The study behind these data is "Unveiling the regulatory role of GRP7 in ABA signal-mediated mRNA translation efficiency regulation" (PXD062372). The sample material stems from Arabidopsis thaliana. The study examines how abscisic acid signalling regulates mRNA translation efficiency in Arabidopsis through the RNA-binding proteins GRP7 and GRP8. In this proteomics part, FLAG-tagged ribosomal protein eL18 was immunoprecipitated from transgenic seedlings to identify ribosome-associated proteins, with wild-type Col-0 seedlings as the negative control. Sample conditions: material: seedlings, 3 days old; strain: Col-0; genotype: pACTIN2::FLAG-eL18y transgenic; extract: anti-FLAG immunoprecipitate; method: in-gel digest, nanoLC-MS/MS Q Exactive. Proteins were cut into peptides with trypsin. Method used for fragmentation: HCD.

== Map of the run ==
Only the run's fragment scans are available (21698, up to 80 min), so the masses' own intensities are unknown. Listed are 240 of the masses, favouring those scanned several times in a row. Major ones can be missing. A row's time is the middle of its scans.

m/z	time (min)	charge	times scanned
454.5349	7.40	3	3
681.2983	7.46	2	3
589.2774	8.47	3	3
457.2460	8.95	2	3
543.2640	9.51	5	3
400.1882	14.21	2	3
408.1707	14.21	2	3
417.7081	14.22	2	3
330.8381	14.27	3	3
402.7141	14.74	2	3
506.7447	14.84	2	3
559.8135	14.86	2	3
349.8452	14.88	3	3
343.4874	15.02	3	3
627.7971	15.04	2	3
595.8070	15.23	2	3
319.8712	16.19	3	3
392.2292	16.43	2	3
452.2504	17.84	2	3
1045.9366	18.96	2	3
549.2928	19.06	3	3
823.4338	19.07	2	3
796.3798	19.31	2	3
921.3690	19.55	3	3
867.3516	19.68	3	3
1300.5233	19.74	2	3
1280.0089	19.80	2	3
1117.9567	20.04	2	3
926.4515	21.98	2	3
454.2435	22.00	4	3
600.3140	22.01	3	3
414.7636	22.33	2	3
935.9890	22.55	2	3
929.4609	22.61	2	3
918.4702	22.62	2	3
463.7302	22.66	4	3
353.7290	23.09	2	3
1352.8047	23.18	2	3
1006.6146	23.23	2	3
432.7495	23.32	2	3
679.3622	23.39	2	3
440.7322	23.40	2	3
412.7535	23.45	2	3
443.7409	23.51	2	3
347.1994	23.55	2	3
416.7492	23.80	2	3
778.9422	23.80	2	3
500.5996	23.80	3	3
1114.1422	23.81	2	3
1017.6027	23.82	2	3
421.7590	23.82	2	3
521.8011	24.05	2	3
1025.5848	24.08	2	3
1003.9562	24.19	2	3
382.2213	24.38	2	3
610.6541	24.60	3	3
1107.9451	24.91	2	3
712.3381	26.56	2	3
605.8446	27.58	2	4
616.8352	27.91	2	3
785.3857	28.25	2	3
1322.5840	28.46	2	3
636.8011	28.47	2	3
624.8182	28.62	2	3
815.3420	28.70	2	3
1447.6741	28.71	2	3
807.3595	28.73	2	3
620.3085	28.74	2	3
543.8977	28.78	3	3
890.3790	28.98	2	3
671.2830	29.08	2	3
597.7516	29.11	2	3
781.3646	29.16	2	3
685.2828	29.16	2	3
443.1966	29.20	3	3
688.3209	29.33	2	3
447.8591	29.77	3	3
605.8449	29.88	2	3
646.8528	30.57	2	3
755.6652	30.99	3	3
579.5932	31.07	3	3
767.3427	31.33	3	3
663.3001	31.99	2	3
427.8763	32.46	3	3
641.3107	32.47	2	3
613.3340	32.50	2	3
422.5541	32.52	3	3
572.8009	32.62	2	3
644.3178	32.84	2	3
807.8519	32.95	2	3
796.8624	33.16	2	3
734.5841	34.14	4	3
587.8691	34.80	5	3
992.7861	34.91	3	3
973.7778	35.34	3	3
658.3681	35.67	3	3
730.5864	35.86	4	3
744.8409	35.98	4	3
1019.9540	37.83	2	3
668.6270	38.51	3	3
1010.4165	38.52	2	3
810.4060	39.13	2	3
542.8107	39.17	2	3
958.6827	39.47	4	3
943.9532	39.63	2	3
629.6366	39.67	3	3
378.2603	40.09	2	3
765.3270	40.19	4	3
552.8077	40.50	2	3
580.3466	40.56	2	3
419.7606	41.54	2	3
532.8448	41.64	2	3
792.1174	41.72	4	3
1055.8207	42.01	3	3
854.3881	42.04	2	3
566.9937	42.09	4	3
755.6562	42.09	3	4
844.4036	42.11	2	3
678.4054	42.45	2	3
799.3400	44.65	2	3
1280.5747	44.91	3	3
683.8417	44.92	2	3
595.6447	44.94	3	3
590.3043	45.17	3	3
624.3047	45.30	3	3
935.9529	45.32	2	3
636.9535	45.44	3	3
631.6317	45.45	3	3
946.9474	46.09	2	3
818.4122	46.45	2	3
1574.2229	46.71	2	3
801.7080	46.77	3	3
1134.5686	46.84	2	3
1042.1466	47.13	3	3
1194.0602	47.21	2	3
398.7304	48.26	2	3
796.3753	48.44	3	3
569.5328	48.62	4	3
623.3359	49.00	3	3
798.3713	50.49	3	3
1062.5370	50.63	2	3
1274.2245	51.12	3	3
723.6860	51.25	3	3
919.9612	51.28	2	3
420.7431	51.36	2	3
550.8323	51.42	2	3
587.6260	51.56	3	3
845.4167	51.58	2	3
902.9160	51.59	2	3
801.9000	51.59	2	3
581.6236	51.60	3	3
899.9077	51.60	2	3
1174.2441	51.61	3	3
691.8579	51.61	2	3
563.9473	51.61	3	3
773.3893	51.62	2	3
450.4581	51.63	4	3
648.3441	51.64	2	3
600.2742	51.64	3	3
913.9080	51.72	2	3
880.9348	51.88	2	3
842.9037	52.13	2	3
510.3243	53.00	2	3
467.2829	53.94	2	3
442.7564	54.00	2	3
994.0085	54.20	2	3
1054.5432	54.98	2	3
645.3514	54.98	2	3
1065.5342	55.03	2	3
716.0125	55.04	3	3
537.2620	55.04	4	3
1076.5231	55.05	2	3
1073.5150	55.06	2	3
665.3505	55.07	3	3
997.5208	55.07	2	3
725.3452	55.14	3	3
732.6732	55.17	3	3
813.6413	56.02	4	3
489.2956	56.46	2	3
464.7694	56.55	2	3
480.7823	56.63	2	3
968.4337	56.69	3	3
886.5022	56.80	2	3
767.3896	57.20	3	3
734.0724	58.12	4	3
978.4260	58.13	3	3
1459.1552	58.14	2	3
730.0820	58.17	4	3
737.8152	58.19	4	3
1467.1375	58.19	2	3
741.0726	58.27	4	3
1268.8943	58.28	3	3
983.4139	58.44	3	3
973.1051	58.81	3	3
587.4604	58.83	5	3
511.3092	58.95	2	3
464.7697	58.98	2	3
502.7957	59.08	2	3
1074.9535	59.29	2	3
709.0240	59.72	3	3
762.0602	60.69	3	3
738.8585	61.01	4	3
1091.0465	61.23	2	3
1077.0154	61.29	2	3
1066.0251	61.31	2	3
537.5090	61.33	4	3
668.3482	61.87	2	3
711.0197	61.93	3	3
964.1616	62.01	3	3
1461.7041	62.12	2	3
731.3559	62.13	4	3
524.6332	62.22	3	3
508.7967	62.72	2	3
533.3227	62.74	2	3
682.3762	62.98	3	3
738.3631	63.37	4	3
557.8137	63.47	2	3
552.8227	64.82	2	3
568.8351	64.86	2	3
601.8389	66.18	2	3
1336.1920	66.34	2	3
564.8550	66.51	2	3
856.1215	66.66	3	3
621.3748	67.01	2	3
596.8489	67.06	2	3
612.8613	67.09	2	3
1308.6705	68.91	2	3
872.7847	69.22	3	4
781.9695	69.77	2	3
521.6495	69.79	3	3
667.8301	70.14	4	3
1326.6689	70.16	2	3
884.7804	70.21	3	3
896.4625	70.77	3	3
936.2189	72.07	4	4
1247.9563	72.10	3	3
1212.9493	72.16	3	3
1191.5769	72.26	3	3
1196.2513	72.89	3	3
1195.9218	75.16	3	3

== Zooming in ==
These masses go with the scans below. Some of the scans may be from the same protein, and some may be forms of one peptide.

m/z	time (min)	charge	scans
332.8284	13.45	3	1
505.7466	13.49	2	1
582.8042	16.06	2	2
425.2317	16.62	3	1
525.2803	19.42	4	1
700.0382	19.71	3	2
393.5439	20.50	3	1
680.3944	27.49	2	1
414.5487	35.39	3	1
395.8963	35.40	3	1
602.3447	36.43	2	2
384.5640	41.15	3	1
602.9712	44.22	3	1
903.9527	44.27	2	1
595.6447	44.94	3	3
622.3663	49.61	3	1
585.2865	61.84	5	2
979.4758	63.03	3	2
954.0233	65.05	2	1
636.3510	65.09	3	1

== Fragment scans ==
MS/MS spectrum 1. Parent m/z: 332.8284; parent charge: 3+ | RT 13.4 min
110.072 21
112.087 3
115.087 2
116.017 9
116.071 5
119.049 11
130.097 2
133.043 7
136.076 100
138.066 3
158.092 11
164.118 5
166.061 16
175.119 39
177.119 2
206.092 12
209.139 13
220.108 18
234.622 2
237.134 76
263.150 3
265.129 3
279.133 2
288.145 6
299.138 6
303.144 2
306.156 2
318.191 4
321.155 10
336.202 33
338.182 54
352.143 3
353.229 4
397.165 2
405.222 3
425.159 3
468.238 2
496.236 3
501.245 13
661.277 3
Candidate: VHVC[Carbamidomethyl]YYR - 0.99
Protein: Small ribosomal subunit protein uS4z (RPS9B, Q9LXG1)
Peak identities: immonium Y (136.076); b2 (237.134); y2 (338.182); y1 (175.119); b3 (336.202); immonium H (110.072); y3 (501.245); a2 (209.139); y1-NH3 (158.092); y2-NH3 (321.155); immonium C(cam) (133.043); b3-H2O (318.191); immonium R-NH3 (112.087); b4 (496.236); y4 (661.277); a4 (468.238); int(HVC[Carbamidomethyl]) (397.165)

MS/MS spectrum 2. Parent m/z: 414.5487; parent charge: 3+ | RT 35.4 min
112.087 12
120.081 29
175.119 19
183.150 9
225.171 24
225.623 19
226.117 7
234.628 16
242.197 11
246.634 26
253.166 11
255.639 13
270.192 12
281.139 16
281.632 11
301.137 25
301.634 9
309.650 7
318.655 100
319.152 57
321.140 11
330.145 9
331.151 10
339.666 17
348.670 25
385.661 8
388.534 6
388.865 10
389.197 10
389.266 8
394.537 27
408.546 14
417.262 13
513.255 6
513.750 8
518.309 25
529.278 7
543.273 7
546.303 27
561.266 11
Candidate: RIFEGEALLR and a calcium ion in place of two protons (+37.947 Da), position not fixed by the fragments - 0.90
Protein: Small ribosomal subunit protein uS4z (RPS9B, Q9LXG1) (or a close relative)
Peak identities: immonium F (120.081); b4 (546.303); a4 (518.309); y6²⁺ (348.670); y1 (175.119); y6-H2O²⁺ (339.666); prec-H2O³⁺ (408.546); b3 (417.262); immonium R-NH3 (112.087); b2 (270.192); a2 (242.197); b2-NH3 (253.166); a3 (389.266); b6²⁺ (385.661); b4-NH3 (529.278); y9²⁺ (543.273)

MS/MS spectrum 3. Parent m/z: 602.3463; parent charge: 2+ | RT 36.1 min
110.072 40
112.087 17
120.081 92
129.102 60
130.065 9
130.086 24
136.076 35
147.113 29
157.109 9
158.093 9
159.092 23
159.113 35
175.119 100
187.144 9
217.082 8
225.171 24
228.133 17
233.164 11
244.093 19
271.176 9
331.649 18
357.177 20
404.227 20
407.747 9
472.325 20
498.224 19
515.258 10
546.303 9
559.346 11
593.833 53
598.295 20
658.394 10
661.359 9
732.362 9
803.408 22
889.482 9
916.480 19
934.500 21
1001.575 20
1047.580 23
Candidate: RIFEGEALLR - 0.99
Protein: Small ribosomal subunit protein uS4z (RPS9B, Q9LXG1) (or a close relative)
Peak identities: y1 (175.119); immonium F (120.081); prec-NH3²⁺ (593.833); y9 (1047.580); b7 (803.408); y8 (934.500); y4 (472.325); b8 (916.480); immonium R-NH3 (112.087); y6 (658.394); y1-NH3 (158.093); y2-NH3 (271.176); b6 (732.362); b4 (546.303); y1-H2O (157.109)

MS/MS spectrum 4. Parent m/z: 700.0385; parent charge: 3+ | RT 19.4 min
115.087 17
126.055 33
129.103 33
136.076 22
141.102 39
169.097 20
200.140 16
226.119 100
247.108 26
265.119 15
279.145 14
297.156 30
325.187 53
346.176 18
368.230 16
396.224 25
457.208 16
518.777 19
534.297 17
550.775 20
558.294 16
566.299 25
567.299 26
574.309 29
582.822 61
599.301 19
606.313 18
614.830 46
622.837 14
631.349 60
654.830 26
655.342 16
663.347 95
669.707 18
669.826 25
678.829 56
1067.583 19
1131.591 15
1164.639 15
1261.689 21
Candidate: APQVYTIPPPKEQMAKD[Carbamidomethyl]K - 0.10 or APQVYTIPPPKE[Carbamidomethyl]QMAKDK - 0.10 or APQVYTIPPPKEQM[Carbamidomethyl]AKDK - 0.10
These differ only in where the modification sits.
Peak identities for the first candidate: y11²⁺ (663.347); int(PQV) (325.187); y10²⁺ (614.830); a2 (141.102); y1-H2O (129.103); b3 (297.156); y11-NH3²⁺ (654.830); b4 (396.224); y9²⁺ (566.299); immonium Y (136.076); b2 (169.097); y10-NH3²⁺ (606.313); a4 (368.230); y9 (1131.591); b3-H2O (279.145)

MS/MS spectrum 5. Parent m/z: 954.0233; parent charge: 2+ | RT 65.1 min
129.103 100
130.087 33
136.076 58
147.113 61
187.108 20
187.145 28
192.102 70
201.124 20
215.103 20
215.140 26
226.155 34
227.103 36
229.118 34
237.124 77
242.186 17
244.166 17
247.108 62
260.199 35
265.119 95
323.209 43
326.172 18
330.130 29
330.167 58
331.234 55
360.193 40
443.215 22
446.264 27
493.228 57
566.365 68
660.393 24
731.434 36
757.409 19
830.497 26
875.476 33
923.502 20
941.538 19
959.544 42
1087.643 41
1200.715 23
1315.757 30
Candidate: YTLDVDLKEVATLDALK - 0.99
Protein: Large ribosomal subunit protein eL27y (RPL27B, Q8LCL3)
Peak identities: y1-H2O (129.103); b2 (265.119); a2 (237.124); b2-H2O (247.108); y1 (147.113); int(TLD) (330.167); immonium Y (136.076); b4 (493.228); y3 (331.234); y9 (959.544); y10 (1087.643); b3-H2O (360.193); y7 (731.434); y2 (260.199); int(LD) (229.118); y1-NH3 (130.087); y12 (1315.757); int(DVD) (330.130); int(TL-CO) (187.145); y4 (446.264); int(TL) (215.140); y8 (830.497); y6 (660.393); y11 (1200.715); int(LDVD) (443.215); int(DV-CO) (187.108); int(DV) (215.103); int(LD-CO) (201.124); y9-H2O (941.538); y2-H2O (242.186)

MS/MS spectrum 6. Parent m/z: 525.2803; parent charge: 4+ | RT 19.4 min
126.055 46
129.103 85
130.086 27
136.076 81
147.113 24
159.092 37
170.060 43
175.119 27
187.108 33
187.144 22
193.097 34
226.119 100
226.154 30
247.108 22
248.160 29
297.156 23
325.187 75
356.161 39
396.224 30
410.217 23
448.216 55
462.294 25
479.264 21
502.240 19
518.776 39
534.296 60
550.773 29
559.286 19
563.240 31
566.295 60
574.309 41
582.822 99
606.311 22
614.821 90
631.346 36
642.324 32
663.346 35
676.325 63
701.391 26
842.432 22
Candidate: APQVYTIPPPKEQMAKD[Carbamidomethyl]K - 0.10 or APQVYTIPPPKE[Carbamidomethyl]QMAKDK - 0.10 or APQVYTIPPPKEQM[Carbamidomethyl]AKDK - 0.10
These differ only in where the modification sits.
Peak identities for the first candidate: y10²⁺ (614.821); y1-H2O (129.103); immonium Y (136.076); int(PQV) (325.187); y9²⁺ (566.295); y11²⁺ (663.346); b6-H2O (642.324); b4 (396.224); y1-NH3 (130.086); y1 (147.113); b3 (297.156); y10³⁺ (410.217); y10-NH3²⁺ (606.311); b5 (559.286)

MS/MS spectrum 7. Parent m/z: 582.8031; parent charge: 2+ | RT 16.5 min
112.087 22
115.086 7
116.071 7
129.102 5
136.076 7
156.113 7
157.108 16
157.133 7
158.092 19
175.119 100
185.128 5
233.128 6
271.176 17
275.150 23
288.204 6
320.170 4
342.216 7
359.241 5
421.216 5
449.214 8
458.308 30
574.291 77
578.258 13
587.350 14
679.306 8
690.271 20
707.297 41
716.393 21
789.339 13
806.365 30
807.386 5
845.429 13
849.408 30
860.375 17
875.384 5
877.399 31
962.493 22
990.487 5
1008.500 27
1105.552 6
Candidate: RYEEEVALR - 0.99
Peak identities: y1 (175.119); prec-NH3²⁺ (574.291); b5 (707.297); b7 (877.399); b6 (806.365); y4 (458.308); a7 (849.408); y8 (1008.500); immonium R-NH3 (112.087); a8 (962.493); y6 (716.393); b5-NH3 (690.271); y1-NH3 (158.092); y2-NH3 (271.176); b7-NH3 (860.375); y1-H2O (157.108); y5 (587.350); b6-NH3 (789.339); y7 (845.429); b4 (578.258); b3 (449.214); a5 (679.306); immonium Y (136.076); y3-NH3 (342.216); int(AL-CO) (157.133); y2 (288.204); b8 (990.487); int(AL) (185.128); a3 (421.216); y3 (359.241); b2 (320.170)

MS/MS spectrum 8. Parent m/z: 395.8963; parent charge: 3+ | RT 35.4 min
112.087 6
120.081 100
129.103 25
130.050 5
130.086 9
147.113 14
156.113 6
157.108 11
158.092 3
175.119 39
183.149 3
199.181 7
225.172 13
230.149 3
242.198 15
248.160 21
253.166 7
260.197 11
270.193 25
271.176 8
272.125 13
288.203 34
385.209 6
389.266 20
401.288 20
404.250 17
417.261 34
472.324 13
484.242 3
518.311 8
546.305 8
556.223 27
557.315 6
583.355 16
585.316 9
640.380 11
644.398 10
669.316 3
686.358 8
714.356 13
Relative to scan 3, this peptide measures about 18.01 Da lighter. Shared peaks include scan 3's b4, y1 and y4. Moved by the same mass: that scan's b6 to 714.356, y6 to 640.380.
Candidate: RIFEGE[Dehydrated]ALLR - 0.85
Protein: Small ribosomal subunit protein uS4z (RPS9B, Q9LXG1) (or a close relative)
Peak identities: immonium F (120.081); y1 (175.119); b3 (417.261); y2 (288.203); b2 (270.193); y3 (401.288); a3 (389.266); y5 (583.355); a2 (242.198); y4 (472.324); b6 (714.356); y6 (640.380); y1-H2O (157.108); b5-H2O (585.316); y2-NH3 (271.176); a6 (686.358); b4 (546.305); a4 (518.311); b2-NH3 (253.166); immonium R-NH3 (112.087); y1-NH3 (158.092)

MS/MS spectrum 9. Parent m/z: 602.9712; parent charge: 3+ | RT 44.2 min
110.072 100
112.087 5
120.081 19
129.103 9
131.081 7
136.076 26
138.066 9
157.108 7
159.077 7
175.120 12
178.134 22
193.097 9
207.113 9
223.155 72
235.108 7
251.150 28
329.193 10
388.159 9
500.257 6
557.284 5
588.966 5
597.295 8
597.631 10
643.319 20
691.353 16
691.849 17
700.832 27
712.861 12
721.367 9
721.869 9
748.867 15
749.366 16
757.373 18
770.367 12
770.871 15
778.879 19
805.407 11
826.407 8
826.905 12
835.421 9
Candidate: HIDFALTSPFGGGRPGR + a sodium ion in place of a proton (+21.982 Da) (site open) - 0.40
Protein: Small ribosomal subunit protein uS4z (RPS9B, Q9LXG1), if the peptide is right
Peak identities: immonium H (110.072); a2 (223.155); b2 (251.150); immonium F (120.081); y15²⁺ (778.879); y15-NH3²⁺ 13C (770.871); y15-NH3²⁺ (770.367); y1 (175.120); y16-NH3²⁺ (826.905); y3 (329.193); prec-NH3³⁺ 13C (597.631); y16²⁺ (835.421); b3 (388.159); prec-NH3³⁺ (597.295); y1-H2O (157.108); y16³⁺ (557.284); immonium R-NH3 (112.087)

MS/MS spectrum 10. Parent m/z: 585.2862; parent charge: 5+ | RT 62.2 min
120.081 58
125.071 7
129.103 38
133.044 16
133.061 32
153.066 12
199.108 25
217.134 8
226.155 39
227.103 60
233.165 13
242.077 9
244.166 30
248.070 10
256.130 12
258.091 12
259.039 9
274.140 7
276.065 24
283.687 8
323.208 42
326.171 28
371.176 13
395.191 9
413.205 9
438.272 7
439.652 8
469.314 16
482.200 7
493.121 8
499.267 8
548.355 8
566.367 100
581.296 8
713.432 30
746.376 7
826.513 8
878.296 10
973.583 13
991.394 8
Candidate: DC[Carbamidomethyl]GC[Carbamidomethyl]KPC[Carbamidomethyl]IC[Carbamidomethyl]TVPEVSSVFIFPPKPK - 0.90
Peak identities: y5 (566.367); int(PE) (227.103); immonium F (120.081); int(PPK) (323.208); y2-H2O (226.155); y1-H2O (129.103); y2 (244.166); y6 (713.432); int(VPE) (326.171); int(PE-CO) (199.108); b2 (276.065); immonium C(cam) (133.044); y4 (469.314); int(PC[Carbamidomethyl]I) (371.176); y8 (973.583); int(PC[Carbamidomethyl]) (258.091); int(VSS-H2O) (256.130); b7 (878.296); a2 (248.070); int(PEVS) (413.205); y5²⁺ (283.687); int(KPC[Carbamidomethyl]I) (499.267); b4 (493.121); y7 (826.513); b7²⁺ (439.652); int(VSS) (274.140)

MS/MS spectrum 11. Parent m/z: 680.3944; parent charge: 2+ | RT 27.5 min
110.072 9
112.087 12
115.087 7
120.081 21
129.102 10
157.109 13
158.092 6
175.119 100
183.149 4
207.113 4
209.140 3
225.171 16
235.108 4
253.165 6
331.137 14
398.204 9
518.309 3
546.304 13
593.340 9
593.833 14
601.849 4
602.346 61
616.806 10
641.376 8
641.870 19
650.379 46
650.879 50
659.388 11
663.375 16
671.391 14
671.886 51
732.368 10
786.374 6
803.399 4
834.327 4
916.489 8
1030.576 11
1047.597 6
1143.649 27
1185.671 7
Compared with scan 3, this peptide measures about 156.10 Da heavier. Recurring here: scan 3's b4, b6, b7, b8 and y1.
Candidate: RIFEGEALLRR - 0.99
Protein: Small ribosomal subunit protein uS4z (RPS9B, Q9LXG1) (or a close relative)
Peak identities: y1 (175.119); y10²⁺ (602.346); prec-NH3²⁺ (671.886); immonium F (120.081); y10-NH3²⁺ (593.833); prec-H2O²⁺ (671.391); b4 (546.304); y1-H2O (157.109); immonium R-NH3 (112.087); b6 (732.368); b10²⁺ (593.340); b8 (916.489); b10 (1185.671); y1-NH3 (158.092); b7-NH3 (786.374); b2-NH3 (253.165); b7 (803.399); a4 (518.309)

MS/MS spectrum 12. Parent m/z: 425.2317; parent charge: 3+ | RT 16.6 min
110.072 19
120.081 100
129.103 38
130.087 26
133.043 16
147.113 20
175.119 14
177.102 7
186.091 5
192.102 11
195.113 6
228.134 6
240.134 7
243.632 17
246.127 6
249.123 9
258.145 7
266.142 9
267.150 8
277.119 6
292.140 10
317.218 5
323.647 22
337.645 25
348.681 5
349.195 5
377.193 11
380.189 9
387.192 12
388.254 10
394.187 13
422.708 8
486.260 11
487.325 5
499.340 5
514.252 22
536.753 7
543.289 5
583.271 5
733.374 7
Candidate: RYGHC[Carbamidomethyl]LVAGLK - 0.99
Protein: Large ribosomal subunit protein eL27y (RPL27B, Q8LCL3)
Peak identities: y1-H2O (129.103); y1-NH3 (130.087); b5²⁺ (337.645); b4 (514.252); y1 (147.113); immonium H (110.072); immonium C(cam) (133.043); b6²⁺ (394.187); b3 (377.193); a4 (486.260); y4 (388.254); int(VAG) (228.134); a3 (349.195); y5 (487.325); y3 (317.218)

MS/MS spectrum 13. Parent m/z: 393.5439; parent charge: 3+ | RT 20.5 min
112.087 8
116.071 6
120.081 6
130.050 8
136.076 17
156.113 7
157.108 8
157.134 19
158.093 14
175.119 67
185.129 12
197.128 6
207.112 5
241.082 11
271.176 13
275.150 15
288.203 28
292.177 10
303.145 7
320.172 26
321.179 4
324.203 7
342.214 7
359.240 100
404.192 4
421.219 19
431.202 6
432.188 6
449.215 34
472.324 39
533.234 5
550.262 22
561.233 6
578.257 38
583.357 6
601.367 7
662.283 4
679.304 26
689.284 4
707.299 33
Candidate: no reliable match

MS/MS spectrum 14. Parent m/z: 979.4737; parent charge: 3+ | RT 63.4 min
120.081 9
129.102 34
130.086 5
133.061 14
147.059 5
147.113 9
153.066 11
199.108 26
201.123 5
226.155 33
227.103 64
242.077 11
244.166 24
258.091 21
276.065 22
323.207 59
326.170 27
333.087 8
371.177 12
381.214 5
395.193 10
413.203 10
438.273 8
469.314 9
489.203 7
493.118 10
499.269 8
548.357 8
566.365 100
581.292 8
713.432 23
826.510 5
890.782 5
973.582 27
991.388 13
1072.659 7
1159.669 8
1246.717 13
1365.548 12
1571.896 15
Compared with scan 10, the neutral mass is about 14.00 Da heavier. The peaks in common include that scan's b2, b4, y2, y4, y5, y6, y7 and y8.
Candidate: DC[Carbamidomethyl]GC[Carbamidomethyl]K[Methyl]PC[Carbamidomethyl]IC[Carbamidomethyl]TVPEVSSVFIFPPKPK - 0.60
Peak identities: y5 (566.365); int(PE) (227.103); int(PPK) (323.207); y1-H2O (129.102); y2-H2O (226.155); y8 (973.582); int(VPE) (326.170); int(PE-CO) (199.108); y2 (244.166); y6 (713.432); b2 (276.065); int(PC[Carbamidomethyl]) (258.091); y14 (1571.896); y11 (1246.717); int(PC[Carbamidomethyl]I) (371.177); b11 (1365.548); b4 (493.118); int(PEVS) (413.203); immonium F (120.081); y4 (469.314); y1 (147.113); b3 (333.087); y9 (1072.659); y1-NH3 (130.086); int(TV) (201.123); y7 (826.510)

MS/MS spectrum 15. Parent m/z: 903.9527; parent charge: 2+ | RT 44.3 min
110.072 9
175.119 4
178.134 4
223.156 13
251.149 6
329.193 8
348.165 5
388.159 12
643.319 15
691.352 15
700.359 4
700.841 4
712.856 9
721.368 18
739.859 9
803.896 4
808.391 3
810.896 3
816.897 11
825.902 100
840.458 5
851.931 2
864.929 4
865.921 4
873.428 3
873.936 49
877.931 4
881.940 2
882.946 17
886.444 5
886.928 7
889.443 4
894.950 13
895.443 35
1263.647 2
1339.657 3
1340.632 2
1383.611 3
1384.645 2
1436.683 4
Candidate: HIDFALTSPFGGGRPGR + a sodium ion in place of a proton (+21.982 Da) (site open) - 0.40
Protein: Small ribosomal subunit protein uS4z (RPS9B, Q9LXG1), if the peptide is right
Peak identities: prec-NH3²⁺ (895.443); prec-H2O²⁺ (894.950); a2 (223.156); b3 (388.159); b16²⁺ (816.897); immonium H (110.072); b14²⁺ (739.859); y3 (329.193); b2 (251.149); y1 (175.119); b16-NH3²⁺ (808.391)

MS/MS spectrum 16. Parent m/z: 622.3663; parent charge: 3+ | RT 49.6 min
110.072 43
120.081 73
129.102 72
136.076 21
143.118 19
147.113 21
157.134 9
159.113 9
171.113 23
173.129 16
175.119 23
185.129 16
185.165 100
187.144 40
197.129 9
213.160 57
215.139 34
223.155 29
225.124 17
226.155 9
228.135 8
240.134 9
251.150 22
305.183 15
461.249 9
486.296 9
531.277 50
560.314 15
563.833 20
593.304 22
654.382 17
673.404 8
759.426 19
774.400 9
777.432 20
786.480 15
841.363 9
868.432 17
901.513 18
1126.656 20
Candidate: VIVAIENPKDIIVQSAR - 0.99
Protein: Small ribosomal subunit protein uS2y (RPSaB, Q8H173)
Peak identities: a2 (185.165); b2 (213.160); y1 (175.119); y10²⁺ (563.833); y14²⁺ (777.432); y10 (1126.656); y8 (901.513); y5 (560.314); y7 (786.480); y4 (461.249); y6 (673.404)

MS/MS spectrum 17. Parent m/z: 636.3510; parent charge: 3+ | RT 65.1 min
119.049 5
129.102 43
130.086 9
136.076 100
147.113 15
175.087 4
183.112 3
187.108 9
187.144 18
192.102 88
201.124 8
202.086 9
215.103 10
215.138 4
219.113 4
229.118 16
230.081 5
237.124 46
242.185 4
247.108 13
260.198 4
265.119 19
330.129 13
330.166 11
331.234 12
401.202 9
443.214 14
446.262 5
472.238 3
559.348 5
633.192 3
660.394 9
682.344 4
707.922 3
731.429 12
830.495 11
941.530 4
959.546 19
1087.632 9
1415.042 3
Same neutral mass as scan 5, in a different charge state and at about the same time. The peaks in common include that scan's y2, y3, y4, y6, y7, y8, y9 and y10.
Candidate: YTLDVDLKEVATLDALK - 0.99
Protein: Large ribosomal subunit protein eL27y (RPL27B, Q8LCL3)
Peak identities: immonium Y (136.076); a2 (237.124); y1-H2O (129.102); y9 (959.546); b2 (265.119); int(TL-CO) (187.144); int(LD) (229.118); y1 (147.113); int(LDVD) (443.214); b2-H2O (247.108); int(DVD) (330.129); y7 (731.429); y3 (331.234); int(TLD) (330.166); y8 (830.495); int(DV) (215.103); y10 (1087.632); y6 (660.394); y1-NH3 (130.086); int(EVAT) (401.202); int(DV-CO) (187.108); int(LD-CO) (201.124); y5 (559.348); y4 (446.262); y2 (260.198); y2-H2O (242.185); y9-H2O (941.530); int(TL) (215.138); y13²⁺ (707.922)

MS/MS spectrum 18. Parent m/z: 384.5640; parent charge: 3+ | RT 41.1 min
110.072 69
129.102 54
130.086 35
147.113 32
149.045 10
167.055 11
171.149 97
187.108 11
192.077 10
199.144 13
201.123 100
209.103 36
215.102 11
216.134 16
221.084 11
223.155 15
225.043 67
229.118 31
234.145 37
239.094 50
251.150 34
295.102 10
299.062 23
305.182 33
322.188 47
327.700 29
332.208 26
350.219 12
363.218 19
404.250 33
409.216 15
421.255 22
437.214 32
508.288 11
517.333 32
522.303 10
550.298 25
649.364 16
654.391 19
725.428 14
Candidate: VVDLAHLVASK - 0.99
Protein: Glyceraldehyde-3-phosphate dehydrogenase GAPB, chloroplastic (GAPB, P25857)
Peak identities: int(DL-CO) (201.123); a2 (171.149); immonium H (110.072); y1-H2O (129.102); int(LAH) (322.188); y2 (234.145); int(AH) (209.103); y1-NH3 (130.086); int(HL) (251.150); y3 (305.182); y4 (404.250); y5 (517.333); int(DLAH) (437.214); y1 (147.113); int(DL) (229.118); y6²⁺ (327.700); int(AHLV) (421.255); y7²⁺ (363.218); y6 (654.391); y2-H2O (216.134); int(HL-CO) (223.155); y7 (725.428); b2 (199.144); int(HLV) (350.219); int(VD) (215.102); int(VD-CO) (187.108)

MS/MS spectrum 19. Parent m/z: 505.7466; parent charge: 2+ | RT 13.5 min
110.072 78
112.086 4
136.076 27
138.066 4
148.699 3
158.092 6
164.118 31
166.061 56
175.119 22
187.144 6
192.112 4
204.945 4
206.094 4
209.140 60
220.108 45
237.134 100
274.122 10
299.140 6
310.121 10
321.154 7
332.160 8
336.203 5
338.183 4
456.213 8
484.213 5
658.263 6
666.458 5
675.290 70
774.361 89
Compared with scan 1, this peptide measures about 14.02 Da heavier. Recurring here: scan 1's b2, b3, y1 and y2. Moved by the same mass: scan 1's y4 to 675.290.
Candidate: VHVC[Propionamide]YYR - 0.75
Protein: Small ribosomal subunit protein uS4z (RPS9B, Q9LXG1), if the peptide is right
Peak identities: b2 (237.134); y5 (774.361); immonium H (110.072); y4 (675.290); a2 (209.140); immonium Y (136.076); y1 (175.119); int(VC[Propionamide]) (274.122); y6²⁺ (456.213); y2-NH3 (321.154); y1-NH3 (158.092); y4-NH3 (658.263); b3 (336.203); y2 (338.183); immonium R-NH3 (112.086)

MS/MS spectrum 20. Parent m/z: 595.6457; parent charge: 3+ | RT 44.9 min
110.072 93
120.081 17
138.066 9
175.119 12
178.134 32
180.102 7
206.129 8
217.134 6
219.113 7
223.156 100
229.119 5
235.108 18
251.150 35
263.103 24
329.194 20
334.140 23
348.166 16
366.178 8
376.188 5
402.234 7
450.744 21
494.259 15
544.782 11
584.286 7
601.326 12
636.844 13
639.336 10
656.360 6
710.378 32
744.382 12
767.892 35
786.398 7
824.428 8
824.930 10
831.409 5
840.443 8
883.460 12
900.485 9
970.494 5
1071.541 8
Candidate: HIDFALTSPFGGGRPGR - 0.99
Protein: Small ribosomal subunit protein uS4z (RPS9B, Q9LXG1)
Peak identities: a2 (223.156); immonium H (110.072); b2 (251.150); y15²⁺ (767.892); y14²⁺ (710.378); int(DF) (263.103); int(DFA) (334.140); y9²⁺ (450.744); y3 (329.194); int(DF-CO) (235.108); immonium F (120.081); b3-H2O (348.166); y10²⁺ (494.259); y13²⁺ (636.844); y9-NH3 (883.460); y1 (175.119); y12²⁺ (601.326); y11²⁺ (544.782); y16²⁺ 13C (824.930); y7-NH3 (639.336); y9 (900.485); y16²⁺ (824.428); b3 (366.178); y11-NH3 (1071.541); y8-NH3 (786.398); int(FA) (219.113); b5 (584.286); y7 (656.360); int(ID) (229.119); int(IDF) (376.188); y10-NH3 (970.494)

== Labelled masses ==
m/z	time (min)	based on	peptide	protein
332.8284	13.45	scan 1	VHVC[Carbamidomethyl]YYR	RPS9B
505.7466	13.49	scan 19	VHVC[Propionamide]YYR (uncertain)	RPS9B, if the peptide is right
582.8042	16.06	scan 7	RYEEEVALR	-
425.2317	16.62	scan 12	RYGHC[Carbamidomethyl]LVAGLK	RPL27B
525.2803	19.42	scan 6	APQVYTIPPPKEQMAKD[Carbamidomethyl]K (only a guess)	-
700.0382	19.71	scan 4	APQVYTIPPPKEQMAKD[Carbamidomethyl]K (only a guess)	-
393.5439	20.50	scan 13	unknown	-
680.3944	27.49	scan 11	RIFEGEALLRR	RPS9B (or a close relative)
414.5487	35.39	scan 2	RIFEGEALLR, carrying a calcium ion in place of two protons (+37.947 Da) at an undetermined site	RPS9B (or a close relative)
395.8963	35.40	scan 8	RIFEGE[Dehydrated]ALLR	RPS9B (or a close relative)
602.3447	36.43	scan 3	RIFEGEALLR	RPS9B (or a close relative)
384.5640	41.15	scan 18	VVDLAHLVASK	GAPB
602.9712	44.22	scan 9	HIDFALTSPFGGGRPGR with a sodium ion in place of a proton (+21.982 Da); the site is not settled (only a guess)	RPS9B, if the peptide is right
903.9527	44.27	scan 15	HIDFALTSPFGGGRPGR and a sodium ion in place of a proton (+21.982 Da), position not fixed by the fragments (only a guess)	RPS9B, if the peptide is right
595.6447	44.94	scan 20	HIDFALTSPFGGGRPGR	RPS9B
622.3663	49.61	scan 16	VIVAIENPKDIIVQSAR	RPSaB
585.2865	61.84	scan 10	DC[Carbamidomethyl]GC[Carbamidomethyl]KPC[Carbamidomethyl]IC[Carbamidomethyl]TVPEVSSVFIFPPKPK	-
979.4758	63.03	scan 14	DC[Carbamidomethyl]GC[Carbamidomethyl]K[Methyl]PC[Carbamidomethyl]IC[Carbamidomethyl]TVPEVSSVFIFPPKPK (uncertain)	-
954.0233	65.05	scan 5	YTLDVDLKEVATLDALK	RPL27B
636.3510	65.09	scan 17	YTLDVDLKEVATLDALK	RPL27B

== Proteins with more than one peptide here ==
- Scans 1, 2, 3, 8, 11 and 20: 4 peptides of Small ribosomal subunit protein uS4z (RPS9B, Q9LXG1). These scans cover residues 2-8, 71-81 and 157-173 of its 198 residues. 2 of the peptides could also come from a close relative. Scans 9, 15 and 19 may belong here too.
- Scans 5, 12 and 17: 2 peptides of Large ribosomal subunit protein eL27y (RPL27B, Q8LCL3). These scans cover residues 37-47 and 85-101 of its 135 residues.